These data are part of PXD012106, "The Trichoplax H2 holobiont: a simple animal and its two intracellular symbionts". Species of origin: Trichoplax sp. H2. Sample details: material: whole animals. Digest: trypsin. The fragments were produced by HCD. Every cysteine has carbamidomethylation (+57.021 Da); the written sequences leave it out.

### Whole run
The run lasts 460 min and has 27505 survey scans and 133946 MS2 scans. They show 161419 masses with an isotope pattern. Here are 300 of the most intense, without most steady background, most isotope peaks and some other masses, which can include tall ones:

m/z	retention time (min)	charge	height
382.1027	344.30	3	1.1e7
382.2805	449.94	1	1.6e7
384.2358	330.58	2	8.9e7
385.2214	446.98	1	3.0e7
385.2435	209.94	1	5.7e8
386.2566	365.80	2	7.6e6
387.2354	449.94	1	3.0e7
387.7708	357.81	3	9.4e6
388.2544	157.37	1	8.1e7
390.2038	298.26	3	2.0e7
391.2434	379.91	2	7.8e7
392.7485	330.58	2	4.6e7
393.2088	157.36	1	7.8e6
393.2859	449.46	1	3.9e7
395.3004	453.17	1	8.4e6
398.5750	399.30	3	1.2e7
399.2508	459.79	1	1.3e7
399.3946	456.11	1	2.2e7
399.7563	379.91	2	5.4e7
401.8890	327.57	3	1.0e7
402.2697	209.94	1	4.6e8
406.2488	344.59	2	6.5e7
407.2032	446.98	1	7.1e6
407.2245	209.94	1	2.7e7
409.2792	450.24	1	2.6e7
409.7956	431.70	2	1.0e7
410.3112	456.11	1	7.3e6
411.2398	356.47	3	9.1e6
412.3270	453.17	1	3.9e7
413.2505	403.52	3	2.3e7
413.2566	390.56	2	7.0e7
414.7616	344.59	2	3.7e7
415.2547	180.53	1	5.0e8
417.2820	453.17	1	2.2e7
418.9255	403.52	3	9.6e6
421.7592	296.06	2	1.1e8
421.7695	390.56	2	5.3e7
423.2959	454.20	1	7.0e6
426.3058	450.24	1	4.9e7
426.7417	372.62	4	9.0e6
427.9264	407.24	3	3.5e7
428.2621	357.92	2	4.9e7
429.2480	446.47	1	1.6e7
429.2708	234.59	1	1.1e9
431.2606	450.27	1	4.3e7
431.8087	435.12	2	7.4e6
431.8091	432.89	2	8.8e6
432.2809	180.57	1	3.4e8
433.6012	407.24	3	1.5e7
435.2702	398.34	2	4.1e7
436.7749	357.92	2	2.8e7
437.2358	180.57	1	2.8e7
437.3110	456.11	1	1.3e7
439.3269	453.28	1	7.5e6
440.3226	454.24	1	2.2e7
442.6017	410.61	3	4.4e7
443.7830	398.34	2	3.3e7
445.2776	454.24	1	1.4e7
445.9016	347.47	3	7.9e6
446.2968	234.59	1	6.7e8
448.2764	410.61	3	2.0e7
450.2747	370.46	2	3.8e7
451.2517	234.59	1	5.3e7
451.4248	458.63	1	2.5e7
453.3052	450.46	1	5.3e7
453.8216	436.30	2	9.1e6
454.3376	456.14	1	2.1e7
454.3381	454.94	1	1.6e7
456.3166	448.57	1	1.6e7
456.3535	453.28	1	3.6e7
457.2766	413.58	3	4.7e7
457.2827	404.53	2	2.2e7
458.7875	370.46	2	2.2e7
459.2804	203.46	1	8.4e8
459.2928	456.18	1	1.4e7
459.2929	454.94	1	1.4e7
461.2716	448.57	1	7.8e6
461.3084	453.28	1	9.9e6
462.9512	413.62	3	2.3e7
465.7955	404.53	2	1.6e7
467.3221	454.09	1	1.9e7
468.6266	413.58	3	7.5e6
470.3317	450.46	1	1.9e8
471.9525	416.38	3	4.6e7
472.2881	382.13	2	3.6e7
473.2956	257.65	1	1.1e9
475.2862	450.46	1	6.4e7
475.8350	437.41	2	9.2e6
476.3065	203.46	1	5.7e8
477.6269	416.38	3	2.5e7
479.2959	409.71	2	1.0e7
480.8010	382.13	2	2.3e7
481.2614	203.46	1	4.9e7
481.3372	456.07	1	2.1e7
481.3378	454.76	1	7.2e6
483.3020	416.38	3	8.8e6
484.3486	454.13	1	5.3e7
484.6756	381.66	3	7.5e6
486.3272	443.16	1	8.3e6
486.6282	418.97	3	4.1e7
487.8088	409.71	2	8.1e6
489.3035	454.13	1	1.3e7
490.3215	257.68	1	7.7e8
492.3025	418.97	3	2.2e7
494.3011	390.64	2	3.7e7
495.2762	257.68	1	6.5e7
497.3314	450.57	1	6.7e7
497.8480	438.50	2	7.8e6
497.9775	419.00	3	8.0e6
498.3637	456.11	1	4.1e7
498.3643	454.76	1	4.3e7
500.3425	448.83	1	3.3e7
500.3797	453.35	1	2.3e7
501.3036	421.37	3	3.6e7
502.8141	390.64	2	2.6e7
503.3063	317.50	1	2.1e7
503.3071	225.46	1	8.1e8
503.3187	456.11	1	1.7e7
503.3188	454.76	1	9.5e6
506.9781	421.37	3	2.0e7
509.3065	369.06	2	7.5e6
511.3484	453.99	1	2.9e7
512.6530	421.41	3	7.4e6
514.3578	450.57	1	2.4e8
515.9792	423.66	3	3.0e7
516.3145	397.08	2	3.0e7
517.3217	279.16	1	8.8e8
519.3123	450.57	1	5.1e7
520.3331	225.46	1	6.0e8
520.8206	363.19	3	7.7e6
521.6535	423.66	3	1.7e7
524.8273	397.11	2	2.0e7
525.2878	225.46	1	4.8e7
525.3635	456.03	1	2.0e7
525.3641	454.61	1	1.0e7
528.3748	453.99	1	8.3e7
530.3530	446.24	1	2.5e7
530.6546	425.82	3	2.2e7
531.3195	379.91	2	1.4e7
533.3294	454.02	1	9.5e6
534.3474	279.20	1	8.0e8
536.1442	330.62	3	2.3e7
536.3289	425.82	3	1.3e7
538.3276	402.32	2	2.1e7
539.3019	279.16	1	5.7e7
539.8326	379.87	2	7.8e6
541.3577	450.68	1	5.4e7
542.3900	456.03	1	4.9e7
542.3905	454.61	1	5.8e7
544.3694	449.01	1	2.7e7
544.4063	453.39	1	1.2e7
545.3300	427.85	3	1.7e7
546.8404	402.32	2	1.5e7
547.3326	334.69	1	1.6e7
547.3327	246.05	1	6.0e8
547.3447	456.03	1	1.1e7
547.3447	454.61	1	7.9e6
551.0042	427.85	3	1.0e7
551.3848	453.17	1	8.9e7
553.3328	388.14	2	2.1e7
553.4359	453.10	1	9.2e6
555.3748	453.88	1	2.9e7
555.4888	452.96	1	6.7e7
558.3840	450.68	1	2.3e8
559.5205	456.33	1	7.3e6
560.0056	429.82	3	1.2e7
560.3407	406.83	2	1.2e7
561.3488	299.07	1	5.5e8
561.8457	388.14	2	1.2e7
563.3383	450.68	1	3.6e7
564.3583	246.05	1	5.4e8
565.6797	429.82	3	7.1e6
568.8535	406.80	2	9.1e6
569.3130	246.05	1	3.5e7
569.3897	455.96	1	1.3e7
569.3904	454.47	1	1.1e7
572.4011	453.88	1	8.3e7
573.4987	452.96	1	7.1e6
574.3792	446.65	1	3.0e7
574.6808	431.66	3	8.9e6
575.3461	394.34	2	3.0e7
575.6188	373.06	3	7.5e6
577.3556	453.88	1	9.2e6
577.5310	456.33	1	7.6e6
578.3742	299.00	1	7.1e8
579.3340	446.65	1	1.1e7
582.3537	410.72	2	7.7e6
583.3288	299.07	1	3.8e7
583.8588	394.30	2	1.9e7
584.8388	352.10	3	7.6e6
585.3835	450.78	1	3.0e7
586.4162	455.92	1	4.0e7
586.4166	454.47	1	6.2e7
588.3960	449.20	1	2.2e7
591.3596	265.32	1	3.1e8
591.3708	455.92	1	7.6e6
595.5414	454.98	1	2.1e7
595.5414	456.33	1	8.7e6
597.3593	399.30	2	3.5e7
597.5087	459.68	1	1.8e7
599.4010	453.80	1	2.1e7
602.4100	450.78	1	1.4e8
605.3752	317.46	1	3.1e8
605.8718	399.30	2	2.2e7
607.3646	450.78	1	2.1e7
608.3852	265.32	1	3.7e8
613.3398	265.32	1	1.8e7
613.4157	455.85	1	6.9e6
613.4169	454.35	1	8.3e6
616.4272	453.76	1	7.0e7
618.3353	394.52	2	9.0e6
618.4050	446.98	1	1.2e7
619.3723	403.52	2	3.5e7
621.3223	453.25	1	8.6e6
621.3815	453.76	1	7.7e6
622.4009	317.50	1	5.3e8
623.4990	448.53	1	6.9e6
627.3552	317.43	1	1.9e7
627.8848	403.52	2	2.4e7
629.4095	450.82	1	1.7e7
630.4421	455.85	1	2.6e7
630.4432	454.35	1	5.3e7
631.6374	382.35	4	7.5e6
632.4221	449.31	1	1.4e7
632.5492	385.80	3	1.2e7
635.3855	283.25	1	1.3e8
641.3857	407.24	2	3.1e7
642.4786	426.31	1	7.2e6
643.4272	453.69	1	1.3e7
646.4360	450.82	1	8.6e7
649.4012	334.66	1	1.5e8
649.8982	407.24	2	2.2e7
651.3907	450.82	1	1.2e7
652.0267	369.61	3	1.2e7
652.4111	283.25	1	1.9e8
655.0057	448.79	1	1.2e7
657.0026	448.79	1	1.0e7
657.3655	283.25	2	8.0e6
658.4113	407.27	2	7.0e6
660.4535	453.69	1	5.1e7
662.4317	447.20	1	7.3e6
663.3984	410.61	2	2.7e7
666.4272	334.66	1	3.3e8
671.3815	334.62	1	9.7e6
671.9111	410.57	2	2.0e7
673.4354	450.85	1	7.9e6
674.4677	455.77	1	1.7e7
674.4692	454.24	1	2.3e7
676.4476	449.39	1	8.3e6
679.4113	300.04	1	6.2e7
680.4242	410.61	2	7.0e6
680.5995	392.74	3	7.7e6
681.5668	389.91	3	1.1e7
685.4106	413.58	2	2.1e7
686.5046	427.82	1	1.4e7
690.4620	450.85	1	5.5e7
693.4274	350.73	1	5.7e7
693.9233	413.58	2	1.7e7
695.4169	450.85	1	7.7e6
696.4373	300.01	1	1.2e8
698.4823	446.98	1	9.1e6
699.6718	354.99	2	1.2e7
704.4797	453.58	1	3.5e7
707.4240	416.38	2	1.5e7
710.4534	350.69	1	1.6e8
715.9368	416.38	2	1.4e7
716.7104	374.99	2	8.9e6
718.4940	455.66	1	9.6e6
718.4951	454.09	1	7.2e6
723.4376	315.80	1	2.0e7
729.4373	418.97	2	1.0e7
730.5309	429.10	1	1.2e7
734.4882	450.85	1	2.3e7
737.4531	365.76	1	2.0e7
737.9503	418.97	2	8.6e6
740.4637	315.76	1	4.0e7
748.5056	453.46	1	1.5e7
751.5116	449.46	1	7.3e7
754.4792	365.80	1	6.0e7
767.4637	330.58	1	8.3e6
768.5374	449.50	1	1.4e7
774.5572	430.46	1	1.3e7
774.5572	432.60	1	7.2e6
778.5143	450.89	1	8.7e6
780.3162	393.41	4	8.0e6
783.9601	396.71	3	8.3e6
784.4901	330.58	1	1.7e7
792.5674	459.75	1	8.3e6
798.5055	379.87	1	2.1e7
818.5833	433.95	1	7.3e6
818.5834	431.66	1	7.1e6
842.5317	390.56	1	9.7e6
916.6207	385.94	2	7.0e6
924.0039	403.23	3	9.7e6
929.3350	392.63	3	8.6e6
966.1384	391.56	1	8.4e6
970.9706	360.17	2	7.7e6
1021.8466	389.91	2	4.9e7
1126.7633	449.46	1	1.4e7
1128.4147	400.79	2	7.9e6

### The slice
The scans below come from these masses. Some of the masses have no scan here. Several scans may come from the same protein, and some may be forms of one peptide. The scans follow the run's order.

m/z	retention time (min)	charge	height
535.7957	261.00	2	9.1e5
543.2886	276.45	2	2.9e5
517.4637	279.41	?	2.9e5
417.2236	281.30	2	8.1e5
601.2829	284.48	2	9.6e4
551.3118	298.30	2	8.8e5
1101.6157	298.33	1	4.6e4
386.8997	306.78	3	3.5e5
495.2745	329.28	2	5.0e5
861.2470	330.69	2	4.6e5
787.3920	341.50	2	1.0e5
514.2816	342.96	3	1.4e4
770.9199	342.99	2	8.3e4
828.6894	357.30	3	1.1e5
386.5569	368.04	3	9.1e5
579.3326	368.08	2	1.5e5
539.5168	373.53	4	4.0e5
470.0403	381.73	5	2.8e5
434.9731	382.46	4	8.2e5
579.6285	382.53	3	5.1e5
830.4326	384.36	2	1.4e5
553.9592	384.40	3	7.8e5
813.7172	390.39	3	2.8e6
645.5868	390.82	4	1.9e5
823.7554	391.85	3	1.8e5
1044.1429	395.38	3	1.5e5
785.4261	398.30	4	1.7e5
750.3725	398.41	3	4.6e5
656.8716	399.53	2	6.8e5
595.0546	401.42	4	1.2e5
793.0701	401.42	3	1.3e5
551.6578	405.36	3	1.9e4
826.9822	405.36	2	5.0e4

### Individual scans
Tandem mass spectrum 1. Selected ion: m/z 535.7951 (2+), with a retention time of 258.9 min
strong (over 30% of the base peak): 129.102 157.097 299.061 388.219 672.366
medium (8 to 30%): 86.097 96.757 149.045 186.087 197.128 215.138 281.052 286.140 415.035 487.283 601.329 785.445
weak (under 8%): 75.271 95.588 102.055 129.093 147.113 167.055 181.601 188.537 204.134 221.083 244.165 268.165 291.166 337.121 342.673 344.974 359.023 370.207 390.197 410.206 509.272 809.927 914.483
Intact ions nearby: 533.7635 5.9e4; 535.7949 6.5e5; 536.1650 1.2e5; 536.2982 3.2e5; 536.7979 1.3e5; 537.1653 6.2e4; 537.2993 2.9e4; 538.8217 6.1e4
Explained peaks: y1 +K at 147.113, y2 +G at 204.134, y3 +S at 291.166, y4 +P at 388.219, y5 +V at 487.283, y6 +N at 601.329, y7 +A at 672.366, y8 +I at 785.445, y9 +E at 914.483, b2 +GV at 157.097, b3 +E at 286.140, y4-H2O at 370.207, a2 at 129.102, AN internal at 186.087, VP internal at 197.128, imm L/I at 86.097, imm E at 102.055
Best hit: GVEIANVPSGK [99%]
From: Thioredoxin domain-containing protein (TRIADDRAFT_49888, B3RP43, Trichoplax adhaerens)

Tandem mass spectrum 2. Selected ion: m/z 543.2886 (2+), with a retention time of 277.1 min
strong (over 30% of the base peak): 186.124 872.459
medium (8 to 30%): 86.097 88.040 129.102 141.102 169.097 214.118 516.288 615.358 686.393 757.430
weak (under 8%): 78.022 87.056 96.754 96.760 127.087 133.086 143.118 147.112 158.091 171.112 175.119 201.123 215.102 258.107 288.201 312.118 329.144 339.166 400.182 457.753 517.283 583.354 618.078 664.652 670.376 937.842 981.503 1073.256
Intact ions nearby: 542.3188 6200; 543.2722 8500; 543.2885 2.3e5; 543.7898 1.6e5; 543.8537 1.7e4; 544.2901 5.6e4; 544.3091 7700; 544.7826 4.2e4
Explained peaks: y1 +R at 175.119, y2 +L at 288.201, y4 +NN at 516.288, y5 +V at 615.358, y6 +A at 686.393, y7 +A at 757.430, y8 +D at 872.459, b2 +NV at 214.118, b3 +D at 329.144, b4 +A at 400.182, y1-NH3 at 158.091, b3-NH3 at 312.118, a1 at 87.056, a2 at 186.124, AV-CO internal at 143.118, AV internal at 171.112, VD internal at 215.102, DAA internal at 258.107, imm L/I at 86.097, imm D at 88.040
Best hit: NVDAAVNNLR [99%]
From: Dehydrogenase/reductase SDR family member 4 (TRIADDRAFT_37528, B3RV42, Trichoplax adhaerens)

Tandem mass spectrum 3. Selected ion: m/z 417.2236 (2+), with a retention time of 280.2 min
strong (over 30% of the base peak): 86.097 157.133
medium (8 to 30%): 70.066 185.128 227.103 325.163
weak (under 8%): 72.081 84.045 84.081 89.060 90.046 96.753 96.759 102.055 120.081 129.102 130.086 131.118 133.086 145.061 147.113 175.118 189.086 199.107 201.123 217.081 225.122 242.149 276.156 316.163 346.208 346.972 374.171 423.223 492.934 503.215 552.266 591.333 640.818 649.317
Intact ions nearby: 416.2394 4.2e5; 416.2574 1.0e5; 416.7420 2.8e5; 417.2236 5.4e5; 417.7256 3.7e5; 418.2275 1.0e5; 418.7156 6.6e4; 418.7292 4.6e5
Explained peaks: y1 +K at 147.113, y2 +E at 276.156, y3 +F at 423.223, y4 +E at 552.266, y5 +P at 649.317, y5 2+ at 325.163, b2 +LA at 185.128, y1-H2O at 129.102, y1-NH3 at 130.086, a2 at 157.133, PE-CO internal at 199.107, PE internal at 227.103, PEF internal at 374.171, PEFE internal at 503.215, imm P at 70.066, imm E-H2O at 84.045, imm K-NH3 at 84.081, imm L/I at 86.097, imm E at 102.055, imm F at 120.081
Best hit: LAPEFEK [98%]
From: Thioredoxin domain-containing protein (TRIADDRAFT_49888, B3RP43, Trichoplax adhaerens)

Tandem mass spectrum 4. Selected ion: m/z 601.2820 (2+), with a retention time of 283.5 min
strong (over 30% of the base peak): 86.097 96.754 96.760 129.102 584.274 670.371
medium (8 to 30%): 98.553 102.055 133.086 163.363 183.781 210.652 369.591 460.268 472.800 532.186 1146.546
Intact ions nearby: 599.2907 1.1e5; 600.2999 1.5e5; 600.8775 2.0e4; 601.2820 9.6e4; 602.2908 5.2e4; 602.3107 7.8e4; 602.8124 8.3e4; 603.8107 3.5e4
Explained peaks: y5 at 532.186, b6 at 670.371, imm L/I at 86.097, imm E at 102.055
Best hit: KLEDALPDGED [60%]; something else [40%]
From: Trafficking protein particle complex subunit (TRIADDRAFT_50982, B3S9Y0, Trichoplax adhaerens), if the peptide is right

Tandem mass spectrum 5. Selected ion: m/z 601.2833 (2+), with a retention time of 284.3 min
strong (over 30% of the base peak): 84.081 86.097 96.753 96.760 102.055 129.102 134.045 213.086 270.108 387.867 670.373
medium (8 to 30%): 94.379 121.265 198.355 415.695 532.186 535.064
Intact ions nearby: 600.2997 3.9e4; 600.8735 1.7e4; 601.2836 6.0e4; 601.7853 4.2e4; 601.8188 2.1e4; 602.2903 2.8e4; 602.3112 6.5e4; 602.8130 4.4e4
Explained peaks: y1 +D at 134.045, y5 at 532.186, b6 at 670.373, PDG internal at 270.108, imm K-NH3 at 84.081, imm L/I at 86.097, imm E at 102.055
Best hit: KLEDALPDGED [60%]; something else [40%]
From: Trafficking protein particle complex subunit (TRIADDRAFT_50982, B3S9Y0, Trichoplax adhaerens), if the peptide is right

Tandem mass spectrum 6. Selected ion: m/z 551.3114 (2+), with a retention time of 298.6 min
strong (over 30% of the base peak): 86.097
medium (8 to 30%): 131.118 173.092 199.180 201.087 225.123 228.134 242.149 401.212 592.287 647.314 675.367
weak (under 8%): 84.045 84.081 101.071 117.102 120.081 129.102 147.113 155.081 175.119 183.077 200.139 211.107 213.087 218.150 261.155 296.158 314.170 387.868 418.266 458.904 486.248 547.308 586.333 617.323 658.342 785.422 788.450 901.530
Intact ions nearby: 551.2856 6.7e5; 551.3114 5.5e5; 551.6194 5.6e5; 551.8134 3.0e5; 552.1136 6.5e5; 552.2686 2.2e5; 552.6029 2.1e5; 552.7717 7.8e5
Explained peaks: y1 +K at 147.113, y2 +A at 218.150, y4 +TV at 418.266, y5 +E at 547.308, y6 +Q at 675.367, y7 +I at 788.450, y8 +L at 901.530, b2 +EA at 201.087, b3 +L at 314.170, y1-H2O at 129.102, y2-H2O at 200.139, y6-NH3 at 658.342, b2-H2O at 183.077, b3-H2O at 296.158, a2 at 173.092, IQ internal at 242.149, imm E-H2O at 84.045, imm K-NH3 at 84.081, imm L/I at 86.097, imm Q at 101.071
Best hit: EALIQETVAK [99%]
From: Dehydrogenase/reductase SDR family member 4 (TRIADDRAFT_37528, B3RV42, Trichoplax adhaerens)

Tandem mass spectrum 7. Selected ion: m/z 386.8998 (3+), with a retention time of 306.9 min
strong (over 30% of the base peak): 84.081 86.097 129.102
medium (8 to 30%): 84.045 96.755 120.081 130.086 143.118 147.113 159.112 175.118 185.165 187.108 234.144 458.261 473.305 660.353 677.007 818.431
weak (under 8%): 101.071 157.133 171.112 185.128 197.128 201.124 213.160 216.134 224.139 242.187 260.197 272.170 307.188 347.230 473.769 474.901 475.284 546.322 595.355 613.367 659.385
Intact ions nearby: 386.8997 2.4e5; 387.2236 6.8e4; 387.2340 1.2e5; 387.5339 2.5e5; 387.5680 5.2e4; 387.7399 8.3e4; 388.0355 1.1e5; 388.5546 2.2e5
Explained peaks: y1 +K at 147.113, y2 +S at 234.144, y3 +L at 347.230, y4 +Q at 475.284, y5 +A at 546.322, y8 +GNT at 818.431, y9 2+ +K at 473.769, b2 +VL at 213.160, b6 at 613.367, b6 2+ at 307.188, y1-H2O at 129.102, y1-NH3 at 130.086, y2-H2O at 216.134, y4-NH3 at 458.261, b6-H2O at 595.355, a2 at 185.165, LS internal at 201.124, LK internal at 242.187, imm Q-NH3 at 84.045, imm K-NH3 at 84.081, imm L/I at 86.097, imm Q at 101.071
Best hit: VLKGNTAQLSK [99%]
From: Uncharacterized protein (TRIADDRAFT_18250, B3RJY8, Trichoplax adhaerens)

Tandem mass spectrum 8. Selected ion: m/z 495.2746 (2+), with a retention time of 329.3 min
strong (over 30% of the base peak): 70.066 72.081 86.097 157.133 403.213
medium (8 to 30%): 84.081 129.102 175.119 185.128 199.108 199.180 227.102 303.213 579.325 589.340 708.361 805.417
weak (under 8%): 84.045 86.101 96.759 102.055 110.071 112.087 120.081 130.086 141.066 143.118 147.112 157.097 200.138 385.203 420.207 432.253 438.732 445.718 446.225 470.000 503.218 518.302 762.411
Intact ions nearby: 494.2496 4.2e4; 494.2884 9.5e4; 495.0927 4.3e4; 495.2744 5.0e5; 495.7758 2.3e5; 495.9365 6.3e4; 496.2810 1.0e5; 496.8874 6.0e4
Compared with scan 3, this peptide measures about 156.10 Da heavier. Recurring here: that scan's b2. Moved by the same mass: scan 3's y1 to 303.213 (y2 here), y2 to 432.253 (y3 here), y3 to 579.325 (y4 here), y4 to 708.361 (y5 here), y5 to 805.417 (y6 here).
Explained peaks: y1 +R at 175.119, y2 +K at 303.213, y3 +E at 432.253, y4 +F at 579.325, y5 +E at 708.361, y6 +P at 805.417, y6 2+ at 403.213, y7 2+ +A at 438.732, b2 +LA at 185.128, a2 at 157.133, PE-CO internal at 199.108, PE internal at 227.102, imm P at 70.066, imm E-H2O at 84.045, imm K-NH3 at 84.081, imm L/I at 86.097, imm E at 102.055, imm R-NH3 at 112.087, imm F at 120.081
Best hit: LAPEFEKR [99%]
From: Thioredoxin domain-containing protein (TRIADDRAFT_49888, B3RP43, Trichoplax adhaerens)

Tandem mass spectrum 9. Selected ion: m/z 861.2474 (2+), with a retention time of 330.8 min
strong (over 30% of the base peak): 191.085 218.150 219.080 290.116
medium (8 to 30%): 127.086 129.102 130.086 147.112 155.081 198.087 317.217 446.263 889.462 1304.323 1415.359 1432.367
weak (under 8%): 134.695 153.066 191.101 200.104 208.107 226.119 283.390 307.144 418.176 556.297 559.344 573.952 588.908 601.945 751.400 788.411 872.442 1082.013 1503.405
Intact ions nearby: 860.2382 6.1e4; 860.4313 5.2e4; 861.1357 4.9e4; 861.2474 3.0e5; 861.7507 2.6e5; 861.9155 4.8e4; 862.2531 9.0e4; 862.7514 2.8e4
Explained peaks: no assignments
Best hit: unknown

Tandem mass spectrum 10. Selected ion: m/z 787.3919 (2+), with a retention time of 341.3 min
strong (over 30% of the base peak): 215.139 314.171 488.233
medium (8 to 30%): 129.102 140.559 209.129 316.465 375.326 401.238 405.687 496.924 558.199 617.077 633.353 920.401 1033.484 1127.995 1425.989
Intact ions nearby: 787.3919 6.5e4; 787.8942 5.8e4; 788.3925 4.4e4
Explained peaks: y4 at 488.233, y8 at 920.401, y9 +L at 1033.484, b3 +ELA at 314.171, y1-H2O at 129.102, a2 at 215.139
Best hit: ELAVQLGM[Oxidation]LDPDEK [90%]
From: Thioredoxin domain-containing protein (TRIADDRAFT_49888, B3RP43, Trichoplax adhaerens)

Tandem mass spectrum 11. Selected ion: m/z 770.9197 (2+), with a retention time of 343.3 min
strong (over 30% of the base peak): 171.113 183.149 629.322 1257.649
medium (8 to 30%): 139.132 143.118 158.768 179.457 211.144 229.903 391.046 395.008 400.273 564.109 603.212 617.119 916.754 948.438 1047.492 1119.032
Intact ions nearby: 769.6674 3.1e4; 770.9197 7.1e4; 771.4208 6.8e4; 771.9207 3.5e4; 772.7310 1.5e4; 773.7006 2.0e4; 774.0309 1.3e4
Explained peaks: y8 at 948.438, y9 +V at 1047.492, y11 +PI at 1257.649, y11 2+ at 629.322, b2 +AV at 171.113, a2 at 143.118, LP-CO internal at 183.149, LP internal at 211.144
Best hit: AVLPIVDNSSQELR [90%]
From: Cytochrome P450 (TRIADDRAFT_55167, B3RU60, Trichoplax adhaerens)

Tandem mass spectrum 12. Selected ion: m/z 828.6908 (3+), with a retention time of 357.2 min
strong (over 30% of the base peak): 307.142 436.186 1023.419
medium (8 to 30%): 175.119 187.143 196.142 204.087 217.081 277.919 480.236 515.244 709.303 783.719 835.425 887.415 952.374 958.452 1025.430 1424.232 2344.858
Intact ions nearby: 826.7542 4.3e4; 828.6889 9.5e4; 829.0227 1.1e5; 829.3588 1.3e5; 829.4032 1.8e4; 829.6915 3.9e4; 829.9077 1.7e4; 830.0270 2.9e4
Explained peaks: y2 +CK at 307.142, y3 +E at 436.186, y5 +CI at 709.303, y7 +NE at 952.374, y8 +A at 1023.419, b7 at 887.415, b8 +A at 958.452, b9 2+ +A at 515.244, TD internal at 217.081
Best hit: FNDRPWAAATDSEANECIECK [90%]
From: Uncharacterized protein (TRIADDRAFT_21436, B3RNB7, Trichoplax adhaerens)

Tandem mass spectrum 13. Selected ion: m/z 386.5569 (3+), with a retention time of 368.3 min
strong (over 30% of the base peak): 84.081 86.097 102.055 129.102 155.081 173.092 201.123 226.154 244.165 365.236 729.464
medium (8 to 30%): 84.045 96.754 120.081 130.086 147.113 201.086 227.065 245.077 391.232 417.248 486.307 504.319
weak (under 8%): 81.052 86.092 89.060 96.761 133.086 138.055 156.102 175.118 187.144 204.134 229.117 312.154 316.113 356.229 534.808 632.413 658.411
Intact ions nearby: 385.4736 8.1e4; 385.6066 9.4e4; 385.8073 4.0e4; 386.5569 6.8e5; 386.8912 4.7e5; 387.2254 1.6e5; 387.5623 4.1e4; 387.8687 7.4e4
Explained peaks: y1 +K at 147.113, y2 +P at 244.165, y3 +F at 391.232, y4 +L at 504.319, y5 +K at 632.413, y6 +P at 729.464, y6 2+ at 365.236, b2 +AE at 201.086, b3 +D at 316.113, y1-H2O at 129.102, y1-NH3 at 130.086, y2-H2O at 226.154, y4-H2O at 486.307, y9-H2O 2+ at 534.808, a2 at 173.092, DI-CO internal at 201.123, ED-H2O internal at 227.065, DI internal at 229.117, ED internal at 245.077, imm E-H2O at 84.045, imm K-NH3 at 84.081, imm L/I at 86.097, imm E at 102.055, imm F at 120.081
Best hit: AEDIPKLFPK [99%]
From: Thioredoxin domain-containing protein (TRIADDRAFT_49888, B3RP43, Trichoplax adhaerens)

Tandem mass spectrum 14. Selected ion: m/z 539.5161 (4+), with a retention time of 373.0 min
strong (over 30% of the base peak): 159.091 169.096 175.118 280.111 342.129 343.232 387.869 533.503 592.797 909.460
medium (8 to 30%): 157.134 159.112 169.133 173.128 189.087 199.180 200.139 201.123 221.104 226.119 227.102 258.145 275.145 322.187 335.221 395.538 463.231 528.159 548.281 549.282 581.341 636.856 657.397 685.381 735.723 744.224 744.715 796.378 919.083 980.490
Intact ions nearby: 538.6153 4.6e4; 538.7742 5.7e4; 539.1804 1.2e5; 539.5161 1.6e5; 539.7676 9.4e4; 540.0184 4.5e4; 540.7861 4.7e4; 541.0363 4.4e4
Explained peaks: no assignments
Best hit: no confident match

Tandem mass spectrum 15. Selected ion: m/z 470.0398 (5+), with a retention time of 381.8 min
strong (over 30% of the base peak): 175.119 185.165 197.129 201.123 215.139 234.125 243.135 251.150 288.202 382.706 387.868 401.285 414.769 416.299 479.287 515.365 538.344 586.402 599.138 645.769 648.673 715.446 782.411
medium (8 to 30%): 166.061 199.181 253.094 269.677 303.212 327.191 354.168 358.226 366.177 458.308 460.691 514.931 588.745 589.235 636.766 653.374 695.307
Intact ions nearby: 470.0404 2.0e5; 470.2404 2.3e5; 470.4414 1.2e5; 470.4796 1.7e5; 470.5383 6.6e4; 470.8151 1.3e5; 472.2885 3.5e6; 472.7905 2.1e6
Explained peaks: y2 +RK at 303.212, y3 +L at 416.299, y4 +V at 515.365, y5 +A at 586.402, y6 +E at 715.446, y6 2+ at 358.226, y7 2+ +L at 414.769, y8 2+ +E at 479.287, b2 +LH at 251.150, b3 +D at 366.177, b11 2+ at 588.745, b12 2+ +N at 645.769, b13 2+ +V at 695.307, b12-H2O 2+ at 636.766
Best hit: LHDTN[Deamidated]GDGHLDNVELEAVLRK [85%]; something else [15%]
From: EF-hand domain-containing protein (TRIADDRAFT_63505, B3RLB0, Trichoplax adhaerens)

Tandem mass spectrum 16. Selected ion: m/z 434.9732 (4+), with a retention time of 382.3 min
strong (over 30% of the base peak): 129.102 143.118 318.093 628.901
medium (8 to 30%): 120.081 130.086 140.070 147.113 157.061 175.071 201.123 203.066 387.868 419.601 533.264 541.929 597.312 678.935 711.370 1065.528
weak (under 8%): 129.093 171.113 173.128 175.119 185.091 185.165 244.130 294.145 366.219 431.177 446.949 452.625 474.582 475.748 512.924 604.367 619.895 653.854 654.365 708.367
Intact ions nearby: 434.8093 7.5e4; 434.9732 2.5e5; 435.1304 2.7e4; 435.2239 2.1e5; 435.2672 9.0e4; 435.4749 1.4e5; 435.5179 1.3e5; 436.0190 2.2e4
Explained peaks: y1 +K at 147.113, y5 at 708.367, y7 2+ +EI at 475.748, y8 +D at 1065.528, y8 2+ at 533.264, y9 2+ +K at 597.312, y10 2+ +I at 653.854, y11 2+ +D at 711.370, y11 3+ at 474.582, y12 3+ +D at 512.924, y13 3+ +S at 541.929, b2 +IS at 201.123, b4 +DD at 431.177, y1-H2O at 129.102, y1-NH3 at 130.086, a2 at 173.128, SDD internal at 318.093, imm F at 120.081
Best hit: ISDDIKDEIERFEK [99%]
From: Sorting nexin-2 (TRIADDRAFT_22154, B3RSC5, Trichoplax adhaerens)

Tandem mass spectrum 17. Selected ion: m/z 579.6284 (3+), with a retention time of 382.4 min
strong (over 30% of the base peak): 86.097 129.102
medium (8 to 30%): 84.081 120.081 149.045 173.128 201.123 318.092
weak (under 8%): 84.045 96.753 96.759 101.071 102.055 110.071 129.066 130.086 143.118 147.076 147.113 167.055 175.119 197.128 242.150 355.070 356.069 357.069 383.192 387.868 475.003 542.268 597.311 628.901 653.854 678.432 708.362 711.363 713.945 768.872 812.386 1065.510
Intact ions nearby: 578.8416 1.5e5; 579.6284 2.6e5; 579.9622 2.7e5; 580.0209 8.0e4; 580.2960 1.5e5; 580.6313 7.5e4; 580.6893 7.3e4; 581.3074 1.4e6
Same neutral mass as scan 16, at another charge and at about the same time. Recurring here: that scan's b2, y1, y5, y8, y9 2+, y10 2+ and y11 2+.
Explained peaks: y1 +K at 147.113, y5 at 708.362, y8 +DEI at 1065.510, y9 2+ +K at 597.311, y10 2+ +I at 653.854, y11 2+ +D at 711.363, y12 2+ +D at 768.872, y13 2+ +S at 812.386, b2 +IS at 201.123, y1-H2O at 129.102, y1-NH3 at 130.086, a2 at 173.128, SDD internal at 318.092, imm E-H2O at 84.045, imm K-NH3 at 84.081, imm L/I at 86.097, imm E at 102.055, imm F at 120.081
Best hit: ISDDIKDEIERFEK [99%]
From: Sorting nexin-2 (TRIADDRAFT_22154, B3RSC5, Trichoplax adhaerens)

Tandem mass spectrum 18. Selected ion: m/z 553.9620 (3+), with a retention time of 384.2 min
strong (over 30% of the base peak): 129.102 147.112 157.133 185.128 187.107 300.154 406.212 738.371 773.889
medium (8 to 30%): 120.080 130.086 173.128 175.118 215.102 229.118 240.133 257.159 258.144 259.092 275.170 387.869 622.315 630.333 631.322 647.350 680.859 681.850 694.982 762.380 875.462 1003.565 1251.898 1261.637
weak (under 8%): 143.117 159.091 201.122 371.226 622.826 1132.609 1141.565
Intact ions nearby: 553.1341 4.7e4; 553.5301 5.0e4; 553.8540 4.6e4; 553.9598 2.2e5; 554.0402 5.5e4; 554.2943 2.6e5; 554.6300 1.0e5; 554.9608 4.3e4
Explained peaks: y1 +K at 147.112, y2 +Q at 275.170, y3 +M at 406.212, y5 +QL at 647.350, y6 +D at 762.380, y7 +I at 875.462, y8 +K at 1003.565, y9 +E at 1132.609, y10 +E at 1261.637, y10 2+ at 631.322, y11 2+ +V at 680.859, y12 2+ +D at 738.371, y13 2+ +A at 773.889, b2 +LA at 185.128, b3 +D at 300.154, b10 at 1141.565, y1-H2O at 129.102, y1-NH3 at 130.086, y2-H2O at 257.159, y2-NH3 at 258.144, y10-H2O 2+ at 622.315, a2 at 157.133, DV-CO internal at 187.107, VE-CO internal at 201.122, DV internal at 215.102, VE internal at 229.118, EE internal at 259.092, EKI internal at 371.226
Best hit: LADVEEKIDQLMQK [90%]
From: Sorting nexin-2 (TRIADDRAFT_22154, B3RSC5, Trichoplax adhaerens)

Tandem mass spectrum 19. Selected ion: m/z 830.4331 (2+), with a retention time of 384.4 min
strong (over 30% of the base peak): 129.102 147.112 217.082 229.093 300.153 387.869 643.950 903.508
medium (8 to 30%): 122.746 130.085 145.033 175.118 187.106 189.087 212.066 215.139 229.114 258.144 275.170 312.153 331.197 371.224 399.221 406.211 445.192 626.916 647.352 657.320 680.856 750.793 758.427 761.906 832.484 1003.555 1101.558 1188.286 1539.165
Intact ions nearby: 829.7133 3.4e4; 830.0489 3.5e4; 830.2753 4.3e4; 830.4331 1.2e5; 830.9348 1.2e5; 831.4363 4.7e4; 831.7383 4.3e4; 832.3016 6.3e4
The same neutral mass as scan 18, in a different charge state and at about the same time. Shared peaks include that scan's b3, y1, y2, y3, y5, y8 and y11 2+.
Explained peaks: y1 +K at 147.112, y2 +Q at 275.170, y3 +M at 406.211, y5 +QL at 647.352, y8 +KID at 1003.555, y11 2+ +VEE at 680.856, b3 +LAD at 300.153, b4 +V at 399.221, y1-H2O at 129.102, y1-NH3 at 130.085, y2-NH3 at 258.144, a4 at 371.224
Best hit: LADVEEKIDQLMQK [99%]
From: Sorting nexin-2 (TRIADDRAFT_22154, B3RSC5, Trichoplax adhaerens)

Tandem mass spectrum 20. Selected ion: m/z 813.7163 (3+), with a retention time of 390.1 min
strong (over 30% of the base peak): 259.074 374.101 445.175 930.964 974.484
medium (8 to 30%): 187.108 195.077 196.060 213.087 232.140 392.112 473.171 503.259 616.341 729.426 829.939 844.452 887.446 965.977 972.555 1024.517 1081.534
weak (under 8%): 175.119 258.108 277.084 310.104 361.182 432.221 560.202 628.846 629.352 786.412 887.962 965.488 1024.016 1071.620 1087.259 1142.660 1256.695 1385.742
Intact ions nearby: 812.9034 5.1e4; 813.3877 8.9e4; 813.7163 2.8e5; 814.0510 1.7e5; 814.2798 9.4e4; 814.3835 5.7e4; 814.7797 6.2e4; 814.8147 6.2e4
Explained peaks: no assignments
Best hit: unassigned

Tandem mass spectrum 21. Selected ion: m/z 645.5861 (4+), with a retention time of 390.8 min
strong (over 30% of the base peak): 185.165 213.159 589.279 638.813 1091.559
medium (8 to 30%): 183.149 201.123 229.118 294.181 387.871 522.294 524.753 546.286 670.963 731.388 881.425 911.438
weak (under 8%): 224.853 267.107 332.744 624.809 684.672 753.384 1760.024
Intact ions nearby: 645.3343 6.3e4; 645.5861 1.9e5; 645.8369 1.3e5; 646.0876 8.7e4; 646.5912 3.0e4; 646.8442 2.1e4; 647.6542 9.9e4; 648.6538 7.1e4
Explained peaks: y2 +FK at 294.181, y4 +EV at 522.294, y7 +ETE at 881.425, y9 +PL at 1091.559, y9 2+ at 546.286, b2 +IV at 213.159, a2 at 185.165, VT internal at 201.123, EV internal at 229.118, HE internal at 267.107
Best hit: IVTTDTHELLHEVPLETEEVFK [60%]; something else [40%]
From: Vacuolar protein sorting-associated protein 16 homolog (TRIADDRAFT_20725, B3RQE6, Trichoplax adhaerens), if the peptide is right

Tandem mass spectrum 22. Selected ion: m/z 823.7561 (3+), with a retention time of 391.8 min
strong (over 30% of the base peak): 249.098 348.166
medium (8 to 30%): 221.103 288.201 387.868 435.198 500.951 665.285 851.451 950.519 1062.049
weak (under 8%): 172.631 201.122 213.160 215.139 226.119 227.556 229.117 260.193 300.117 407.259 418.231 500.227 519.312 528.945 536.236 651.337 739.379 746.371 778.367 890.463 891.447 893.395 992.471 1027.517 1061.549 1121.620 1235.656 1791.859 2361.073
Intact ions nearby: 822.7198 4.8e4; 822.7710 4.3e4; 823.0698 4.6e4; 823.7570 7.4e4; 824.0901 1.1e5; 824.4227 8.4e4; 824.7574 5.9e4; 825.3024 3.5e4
Explained peaks: y2 +IK at 260.193, y3 +F at 407.259, y5 +DE at 651.337, y7 +SL at 851.451, y8 +V at 950.519, y11 +DGL at 1235.656, y19 2+ at 1061.549, b2 +[Gln->pyro-Glu]-QH at 249.098, b3 +V at 348.166, b4 +S at 435.198, b5 +T at 536.236, b6 +E at 665.285, b7 +I at 778.367, b8 +D at 893.395, b9 +V at 992.471, a2 at 221.103, SL internal at 201.122, LV internal at 213.160, ID internal at 229.117, y19 2+ iso1 at 1062.049
Best hit: [Gln->pyro-Glu]-QHVSTEIDVNKDGLVSLDEFIK [99%]
From: EF-hand domain-containing protein (TRIADDRAFT_63505, B3RLB0, Trichoplax adhaerens)

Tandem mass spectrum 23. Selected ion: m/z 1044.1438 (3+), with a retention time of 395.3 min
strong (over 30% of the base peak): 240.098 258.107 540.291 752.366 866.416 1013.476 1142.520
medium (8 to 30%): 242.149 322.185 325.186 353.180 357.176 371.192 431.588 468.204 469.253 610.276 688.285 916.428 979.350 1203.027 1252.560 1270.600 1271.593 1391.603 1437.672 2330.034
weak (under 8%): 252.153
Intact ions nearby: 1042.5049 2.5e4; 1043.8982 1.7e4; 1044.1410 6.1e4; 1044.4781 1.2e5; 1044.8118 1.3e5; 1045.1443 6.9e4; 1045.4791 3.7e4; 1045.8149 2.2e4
Explained peaks: y2 +FR at 322.185, y3 +F at 469.253, y4 +A at 540.291, y6 +PD at 752.366, y7 +N at 866.416, y8 +F at 1013.476, y9 +E at 1142.520, b2 +EQ at 258.107, b3 +L at 371.192, y10-H2O at 1252.560, b2-H2O at 240.098, b3-H2O at 353.180, b5-H2O at 610.276, QL internal at 242.149, QEV internal at 357.176
Best hit: EQLQEVWEKEDGFQNQEFNPDAFFR [90%]
From: EF-hand domain-containing protein (TRIADDRAFT_63505, B3RLB0, Trichoplax adhaerens)

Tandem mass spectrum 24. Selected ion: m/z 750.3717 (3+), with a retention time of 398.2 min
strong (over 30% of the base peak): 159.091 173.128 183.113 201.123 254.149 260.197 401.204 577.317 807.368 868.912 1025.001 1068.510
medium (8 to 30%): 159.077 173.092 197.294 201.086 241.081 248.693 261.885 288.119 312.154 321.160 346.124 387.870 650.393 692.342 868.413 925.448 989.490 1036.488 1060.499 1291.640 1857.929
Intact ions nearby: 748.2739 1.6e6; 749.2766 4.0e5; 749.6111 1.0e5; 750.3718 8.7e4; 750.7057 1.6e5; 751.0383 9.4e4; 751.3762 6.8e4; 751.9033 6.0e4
Explained peaks: y2 +LK at 260.197, y4 +WM at 577.317, y5 +D at 692.342, y6 +D at 807.368, y10 at 1291.640, y14 2+ at 868.413, y16 2+ +EI at 989.490, y17 2+ +A at 1025.001, y18 2+ +S at 1068.510, b2 +LS at 201.123, b4 +AE at 401.204, b2-H2O at 183.113, b3-H2O at 254.149, a2 at 173.128, SA internal at 159.077, AE-CO internal at 173.092, AE internal at 201.086, SAE internal at 288.119, SEE internal at 346.124, imm W at 159.091, y14 2+ iso1 at 868.912
Best hit: LSAEISEEVKQEVDDWMLK [99%]
From: methenyltetrahydrofolate cyclohydrolase (TRIADDRAFT_50697, B3S4R1, Trichoplax adhaerens)

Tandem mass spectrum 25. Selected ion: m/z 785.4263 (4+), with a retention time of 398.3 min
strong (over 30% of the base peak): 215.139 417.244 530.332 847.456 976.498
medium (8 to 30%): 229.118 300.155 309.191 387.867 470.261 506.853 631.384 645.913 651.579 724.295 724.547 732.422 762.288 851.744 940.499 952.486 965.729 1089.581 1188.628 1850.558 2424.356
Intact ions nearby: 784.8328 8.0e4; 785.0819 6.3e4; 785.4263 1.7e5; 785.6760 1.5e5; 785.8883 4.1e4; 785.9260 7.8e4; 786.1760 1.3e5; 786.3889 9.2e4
Explained peaks: y3 +LER at 417.244, y4 +I at 530.332, y5 +T at 631.384, y6 +T at 732.422, y7 +D at 847.456, y8 +E at 976.498, y9 +L at 1089.581, y10 +V at 1188.628, y16 2+ at 952.486, b5 at 470.261, TI internal at 215.139, LD internal at 229.118, ALD internal at 300.155
Best hit: VALDAPVLNKVDTKDELEVLEDTTILER [90%]
From: 2-phosphoxylose phosphatase 1 (TRIADDRAFT_55604, B3RVC5, Trichoplax adhaerens)

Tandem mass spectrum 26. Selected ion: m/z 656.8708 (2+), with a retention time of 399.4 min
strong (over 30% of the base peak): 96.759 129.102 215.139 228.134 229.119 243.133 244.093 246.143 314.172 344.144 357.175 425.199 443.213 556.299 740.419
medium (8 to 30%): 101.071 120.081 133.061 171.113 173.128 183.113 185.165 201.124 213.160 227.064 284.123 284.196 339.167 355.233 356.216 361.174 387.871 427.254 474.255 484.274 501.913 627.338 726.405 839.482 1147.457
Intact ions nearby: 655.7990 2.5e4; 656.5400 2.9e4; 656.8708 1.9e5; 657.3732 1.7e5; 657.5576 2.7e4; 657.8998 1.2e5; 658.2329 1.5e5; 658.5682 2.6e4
Explained peaks: y2 +QV at 246.143, y3 +D at 361.174, y4 +L at 474.255, b2 +IE at 243.133, b3 +I at 356.216, b5 +EA at 556.299, b7 +IA at 740.419, b8 +V at 839.482, y2-H2O at 228.134, y2-NH3 at 229.119, y3-NH3 at 344.144, y6-NH3 at 627.338, a2 at 215.139, AV internal at 171.113, VL-CO internal at 185.165, VL internal at 213.160, DQ internal at 244.093, IAV internal at 284.196, IEA internal at 314.172, AIAV internal at 355.233, LDQ internal at 357.175, IEAI internal at 427.254, EIEA internal at 443.213, imm Q at 101.071
Best hit: IEIEAIAVLDQV [98%]
From: 2-iminobutanoate/2-iminopropanoate deaminase (TRIADDRAFT_64080, B3S2N3, Trichoplax adhaerens)

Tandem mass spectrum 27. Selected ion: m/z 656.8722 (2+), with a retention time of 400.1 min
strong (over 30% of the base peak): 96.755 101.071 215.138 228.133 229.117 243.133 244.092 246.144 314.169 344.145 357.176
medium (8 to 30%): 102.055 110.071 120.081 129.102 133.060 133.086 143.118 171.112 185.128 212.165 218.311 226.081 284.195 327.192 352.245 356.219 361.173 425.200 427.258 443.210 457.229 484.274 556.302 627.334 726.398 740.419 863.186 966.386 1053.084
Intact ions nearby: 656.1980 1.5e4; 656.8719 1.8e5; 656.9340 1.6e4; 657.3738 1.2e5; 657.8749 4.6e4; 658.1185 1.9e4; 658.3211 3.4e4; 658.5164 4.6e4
The same precursor as scan 26. Recurring here: scan 26's b2, b3, b5, b7, y2 and y3.
Explained peaks: y2 +QV at 246.144, y3 +D at 361.173, b2 +IE at 243.133, b3 +I at 356.219, b5 +EA at 556.302, b7 +IA at 740.419, y2-H2O at 228.133, y2-NH3 at 229.117, y3-NH3 at 344.145, y4-NH3 at 457.229, y6-NH3 at 627.334, a2 at 215.138, AV-CO internal at 143.118, AV internal at 171.112, AI internal at 185.128, DQ internal at 244.092, IAV internal at 284.195, IEA internal at 314.169, LDQ internal at 357.176, IEAI internal at 427.258, imm Q at 101.071, imm E at 102.055
Best hit: IEIEAIAVLDQV [98%]
From: 2-iminobutanoate/2-iminopropanoate deaminase (TRIADDRAFT_64080, B3S2N3, Trichoplax adhaerens)

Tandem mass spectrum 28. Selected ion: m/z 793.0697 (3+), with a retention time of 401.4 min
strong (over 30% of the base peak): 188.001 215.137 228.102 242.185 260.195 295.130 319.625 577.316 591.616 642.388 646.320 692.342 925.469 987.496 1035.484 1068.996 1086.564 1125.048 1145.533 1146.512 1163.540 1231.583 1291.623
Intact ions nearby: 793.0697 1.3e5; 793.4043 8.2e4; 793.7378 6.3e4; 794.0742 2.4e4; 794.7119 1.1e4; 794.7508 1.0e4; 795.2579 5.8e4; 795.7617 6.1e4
Relative to scan 24, this peptide measures about 128.09 Da heavier. Shared peaks include scan 24's y2, y4, y5 and y10.
Explained peaks: y2 +LK at 260.195, y4 +WM at 577.316, y5 +D at 692.342, y8 +EVD at 1035.484, y9 +Q at 1163.540, y10 +K at 1291.623, y10 2+ at 646.320, y19 2+ at 1125.048, b2 +KL at 242.185, b6 at 642.388, b9 +SEE at 987.496, b10 +V at 1086.564, y9-H2O at 1145.533, y9-NH3 at 1146.512
Best hit: KLSAEISEEVKQEVDDWMLK [99%]
From: methenyltetrahydrofolate cyclohydrolase (TRIADDRAFT_50697, B3S4R1, Trichoplax adhaerens)

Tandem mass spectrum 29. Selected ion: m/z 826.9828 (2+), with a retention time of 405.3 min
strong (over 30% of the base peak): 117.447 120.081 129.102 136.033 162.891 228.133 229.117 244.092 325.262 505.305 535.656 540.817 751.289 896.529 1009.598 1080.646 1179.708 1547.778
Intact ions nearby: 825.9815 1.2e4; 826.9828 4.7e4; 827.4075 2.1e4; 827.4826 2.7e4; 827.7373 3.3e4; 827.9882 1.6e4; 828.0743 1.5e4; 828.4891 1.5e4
Relative to scan 26, this peptide measures about 340.22 Da heavier. Shifted by that mass: that scan's b5 to 896.529 (b8 here), b7 to 1080.646 (b10 here), b8 to 1179.708 (b11 here).
Explained peaks: b8 at 896.529, b9 +I at 1009.598, b9 2+ at 505.305, b10 +A at 1080.646, b10 2+ at 540.817, b11 +V at 1179.708, y2-H2O at 228.133, y2-NH3 at 229.117, DQ internal at 244.092
Best hit: LARIEIEAIAVLDQV [90%]
From: 2-iminobutanoate/2-iminopropanoate deaminase (TRIADDRAFT_64080, B3S2N3, Trichoplax adhaerens)

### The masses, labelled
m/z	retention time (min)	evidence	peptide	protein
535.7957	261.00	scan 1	GVEIANVPSGK	Thioredoxin domain-containing protein (B3RP43)
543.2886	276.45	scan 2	NVDAAVNNLR	Dehydrogenase/reductase SDR family member 4 (B3RV42)
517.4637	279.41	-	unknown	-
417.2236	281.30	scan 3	LAPEFEK	Thioredoxin domain-containing protein (B3RP43)
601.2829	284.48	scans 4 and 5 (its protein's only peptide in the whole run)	KLEDALPDGED (uncertain)	Trafficking protein particle complex subunit (B3S9Y0), if the peptide is right (rests on one peptide)
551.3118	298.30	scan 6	EALIQETVAK	Dehydrogenase/reductase SDR family member 4 (B3RV42)
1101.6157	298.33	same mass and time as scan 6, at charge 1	EALIQETVAK	Dehydrogenase/reductase SDR family member 4 (B3RV42)
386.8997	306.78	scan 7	VLKGNTAQLSK	Uncharacterized protein (B3RJY8)
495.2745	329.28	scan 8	LAPEFEKR	Thioredoxin domain-containing protein (B3RP43)
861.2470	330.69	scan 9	unknown	-
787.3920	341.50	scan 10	ELAVQLGM[Oxidation]LDPDEK	Thioredoxin domain-containing protein (B3RP43)
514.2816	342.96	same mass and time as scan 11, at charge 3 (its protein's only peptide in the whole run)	AVLPIVDNSSQELR	Cytochrome P450 (B3RU60) (rests on one peptide)
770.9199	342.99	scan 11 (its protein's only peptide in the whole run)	AVLPIVDNSSQELR	Cytochrome P450 (B3RU60) (rests on one peptide)
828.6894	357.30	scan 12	FNDRPWAAATDSEANECIECK	Uncharacterized protein (B3RNB7)
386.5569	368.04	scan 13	AEDIPKLFPK	Thioredoxin domain-containing protein (B3RP43)
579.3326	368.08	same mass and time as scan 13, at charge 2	AEDIPKLFPK	Thioredoxin domain-containing protein (B3RP43)
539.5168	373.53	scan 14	unknown	-
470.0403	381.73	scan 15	LHDTN[Deamidated]GDGHLDNVELEAVLRK	EF-hand domain-containing protein (B3RLB0)
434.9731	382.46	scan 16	ISDDIKDEIERFEK	Sorting nexin-2 (B3RSC5)
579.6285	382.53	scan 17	ISDDIKDEIERFEK	Sorting nexin-2 (B3RSC5)
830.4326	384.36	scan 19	LADVEEKIDQLMQK	Sorting nexin-2 (B3RSC5)
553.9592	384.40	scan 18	LADVEEKIDQLMQK	Sorting nexin-2 (B3RSC5)
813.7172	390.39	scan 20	unknown	-
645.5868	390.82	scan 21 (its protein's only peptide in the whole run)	IVTTDTHELLHEVPLETEEVFK (uncertain)	Vacuolar protein sorting-associated protein 16 homolog (B3RQE6), if the peptide is right (rests on one peptide)
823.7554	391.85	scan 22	[Gln->pyro-Glu]-QHVSTEIDVNKDGLVSLDEFIK	EF-hand domain-containing protein (B3RLB0)
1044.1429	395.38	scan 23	EQLQEVWEKEDGFQNQEFNPDAFFR	EF-hand domain-containing protein (B3RLB0)
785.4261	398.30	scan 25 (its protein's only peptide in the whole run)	VALDAPVLNKVDTKDELEVLEDTTILER	2-phosphoxylose phosphatase 1 (B3RVC5) (rests on one peptide)
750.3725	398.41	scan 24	LSAEISEEVKQEVDDWMLK	methenyltetrahydrofolate cyclohydrolase (B3S4R1)
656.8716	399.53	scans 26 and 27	IEIEAIAVLDQV	2-iminobutanoate/2-iminopropanoate deaminase (B3S2N3)
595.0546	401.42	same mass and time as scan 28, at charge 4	KLSAEISEEVKQEVDDWMLK	methenyltetrahydrofolate cyclohydrolase (B3S4R1)
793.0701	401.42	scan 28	KLSAEISEEVKQEVDDWMLK	methenyltetrahydrofolate cyclohydrolase (B3S4R1)
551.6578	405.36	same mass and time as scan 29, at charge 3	LARIEIEAIAVLDQV	2-iminobutanoate/2-iminopropanoate deaminase (B3S2N3)
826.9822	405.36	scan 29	LARIEIEAIAVLDQV	2-iminobutanoate/2-iminopropanoate deaminase (B3S2N3)

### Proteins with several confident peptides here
- Scans 1, 3, 8, 10 and 13: 5 peptides of Thioredoxin domain-containing protein (TRIADDRAFT_49888, B3RP43, Trichoplax adhaerens). These scans cover residues 54-61, 104-117 and 190-210 of its 219 residues.
- Scans 2 and 6: 2 peptides of Dehydrogenase/reductase SDR family member 4 (TRIADDRAFT_37528, B3RV42, Trichoplax adhaerens). These scans cover residues 44-53 and 73-82 of its 254 residues.
- Scans 15, 22 and 23: 3 peptides of EF-hand domain-containing protein (TRIADDRAFT_63505, B3RLB0, Trichoplax adhaerens). These scans cover residues 262-307 and 334-355 of its 415 residues.
- Scans 16, 17, 18 and 19: 2 peptides of Sorting nexin-2 (TRIADDRAFT_22154, B3RSC5, Trichoplax adhaerens). These scans cover residues 226-239 and 326-339 of its 378 residues.
- Scans 24 and 28: 2 peptides of methenyltetrahydrofolate cyclohydrolase (TRIADDRAFT_50697, B3S4R1, Trichoplax adhaerens). These scans cover residues 22-41 of its 306 residues.
- Scans 26, 27 and 29: 2 peptides of 2-iminobutanoate/2-iminopropanoate deaminase (TRIADDRAFT_64080, B3S2N3, Trichoplax adhaerens). These scans cover residues 117-131 of its 131 residues.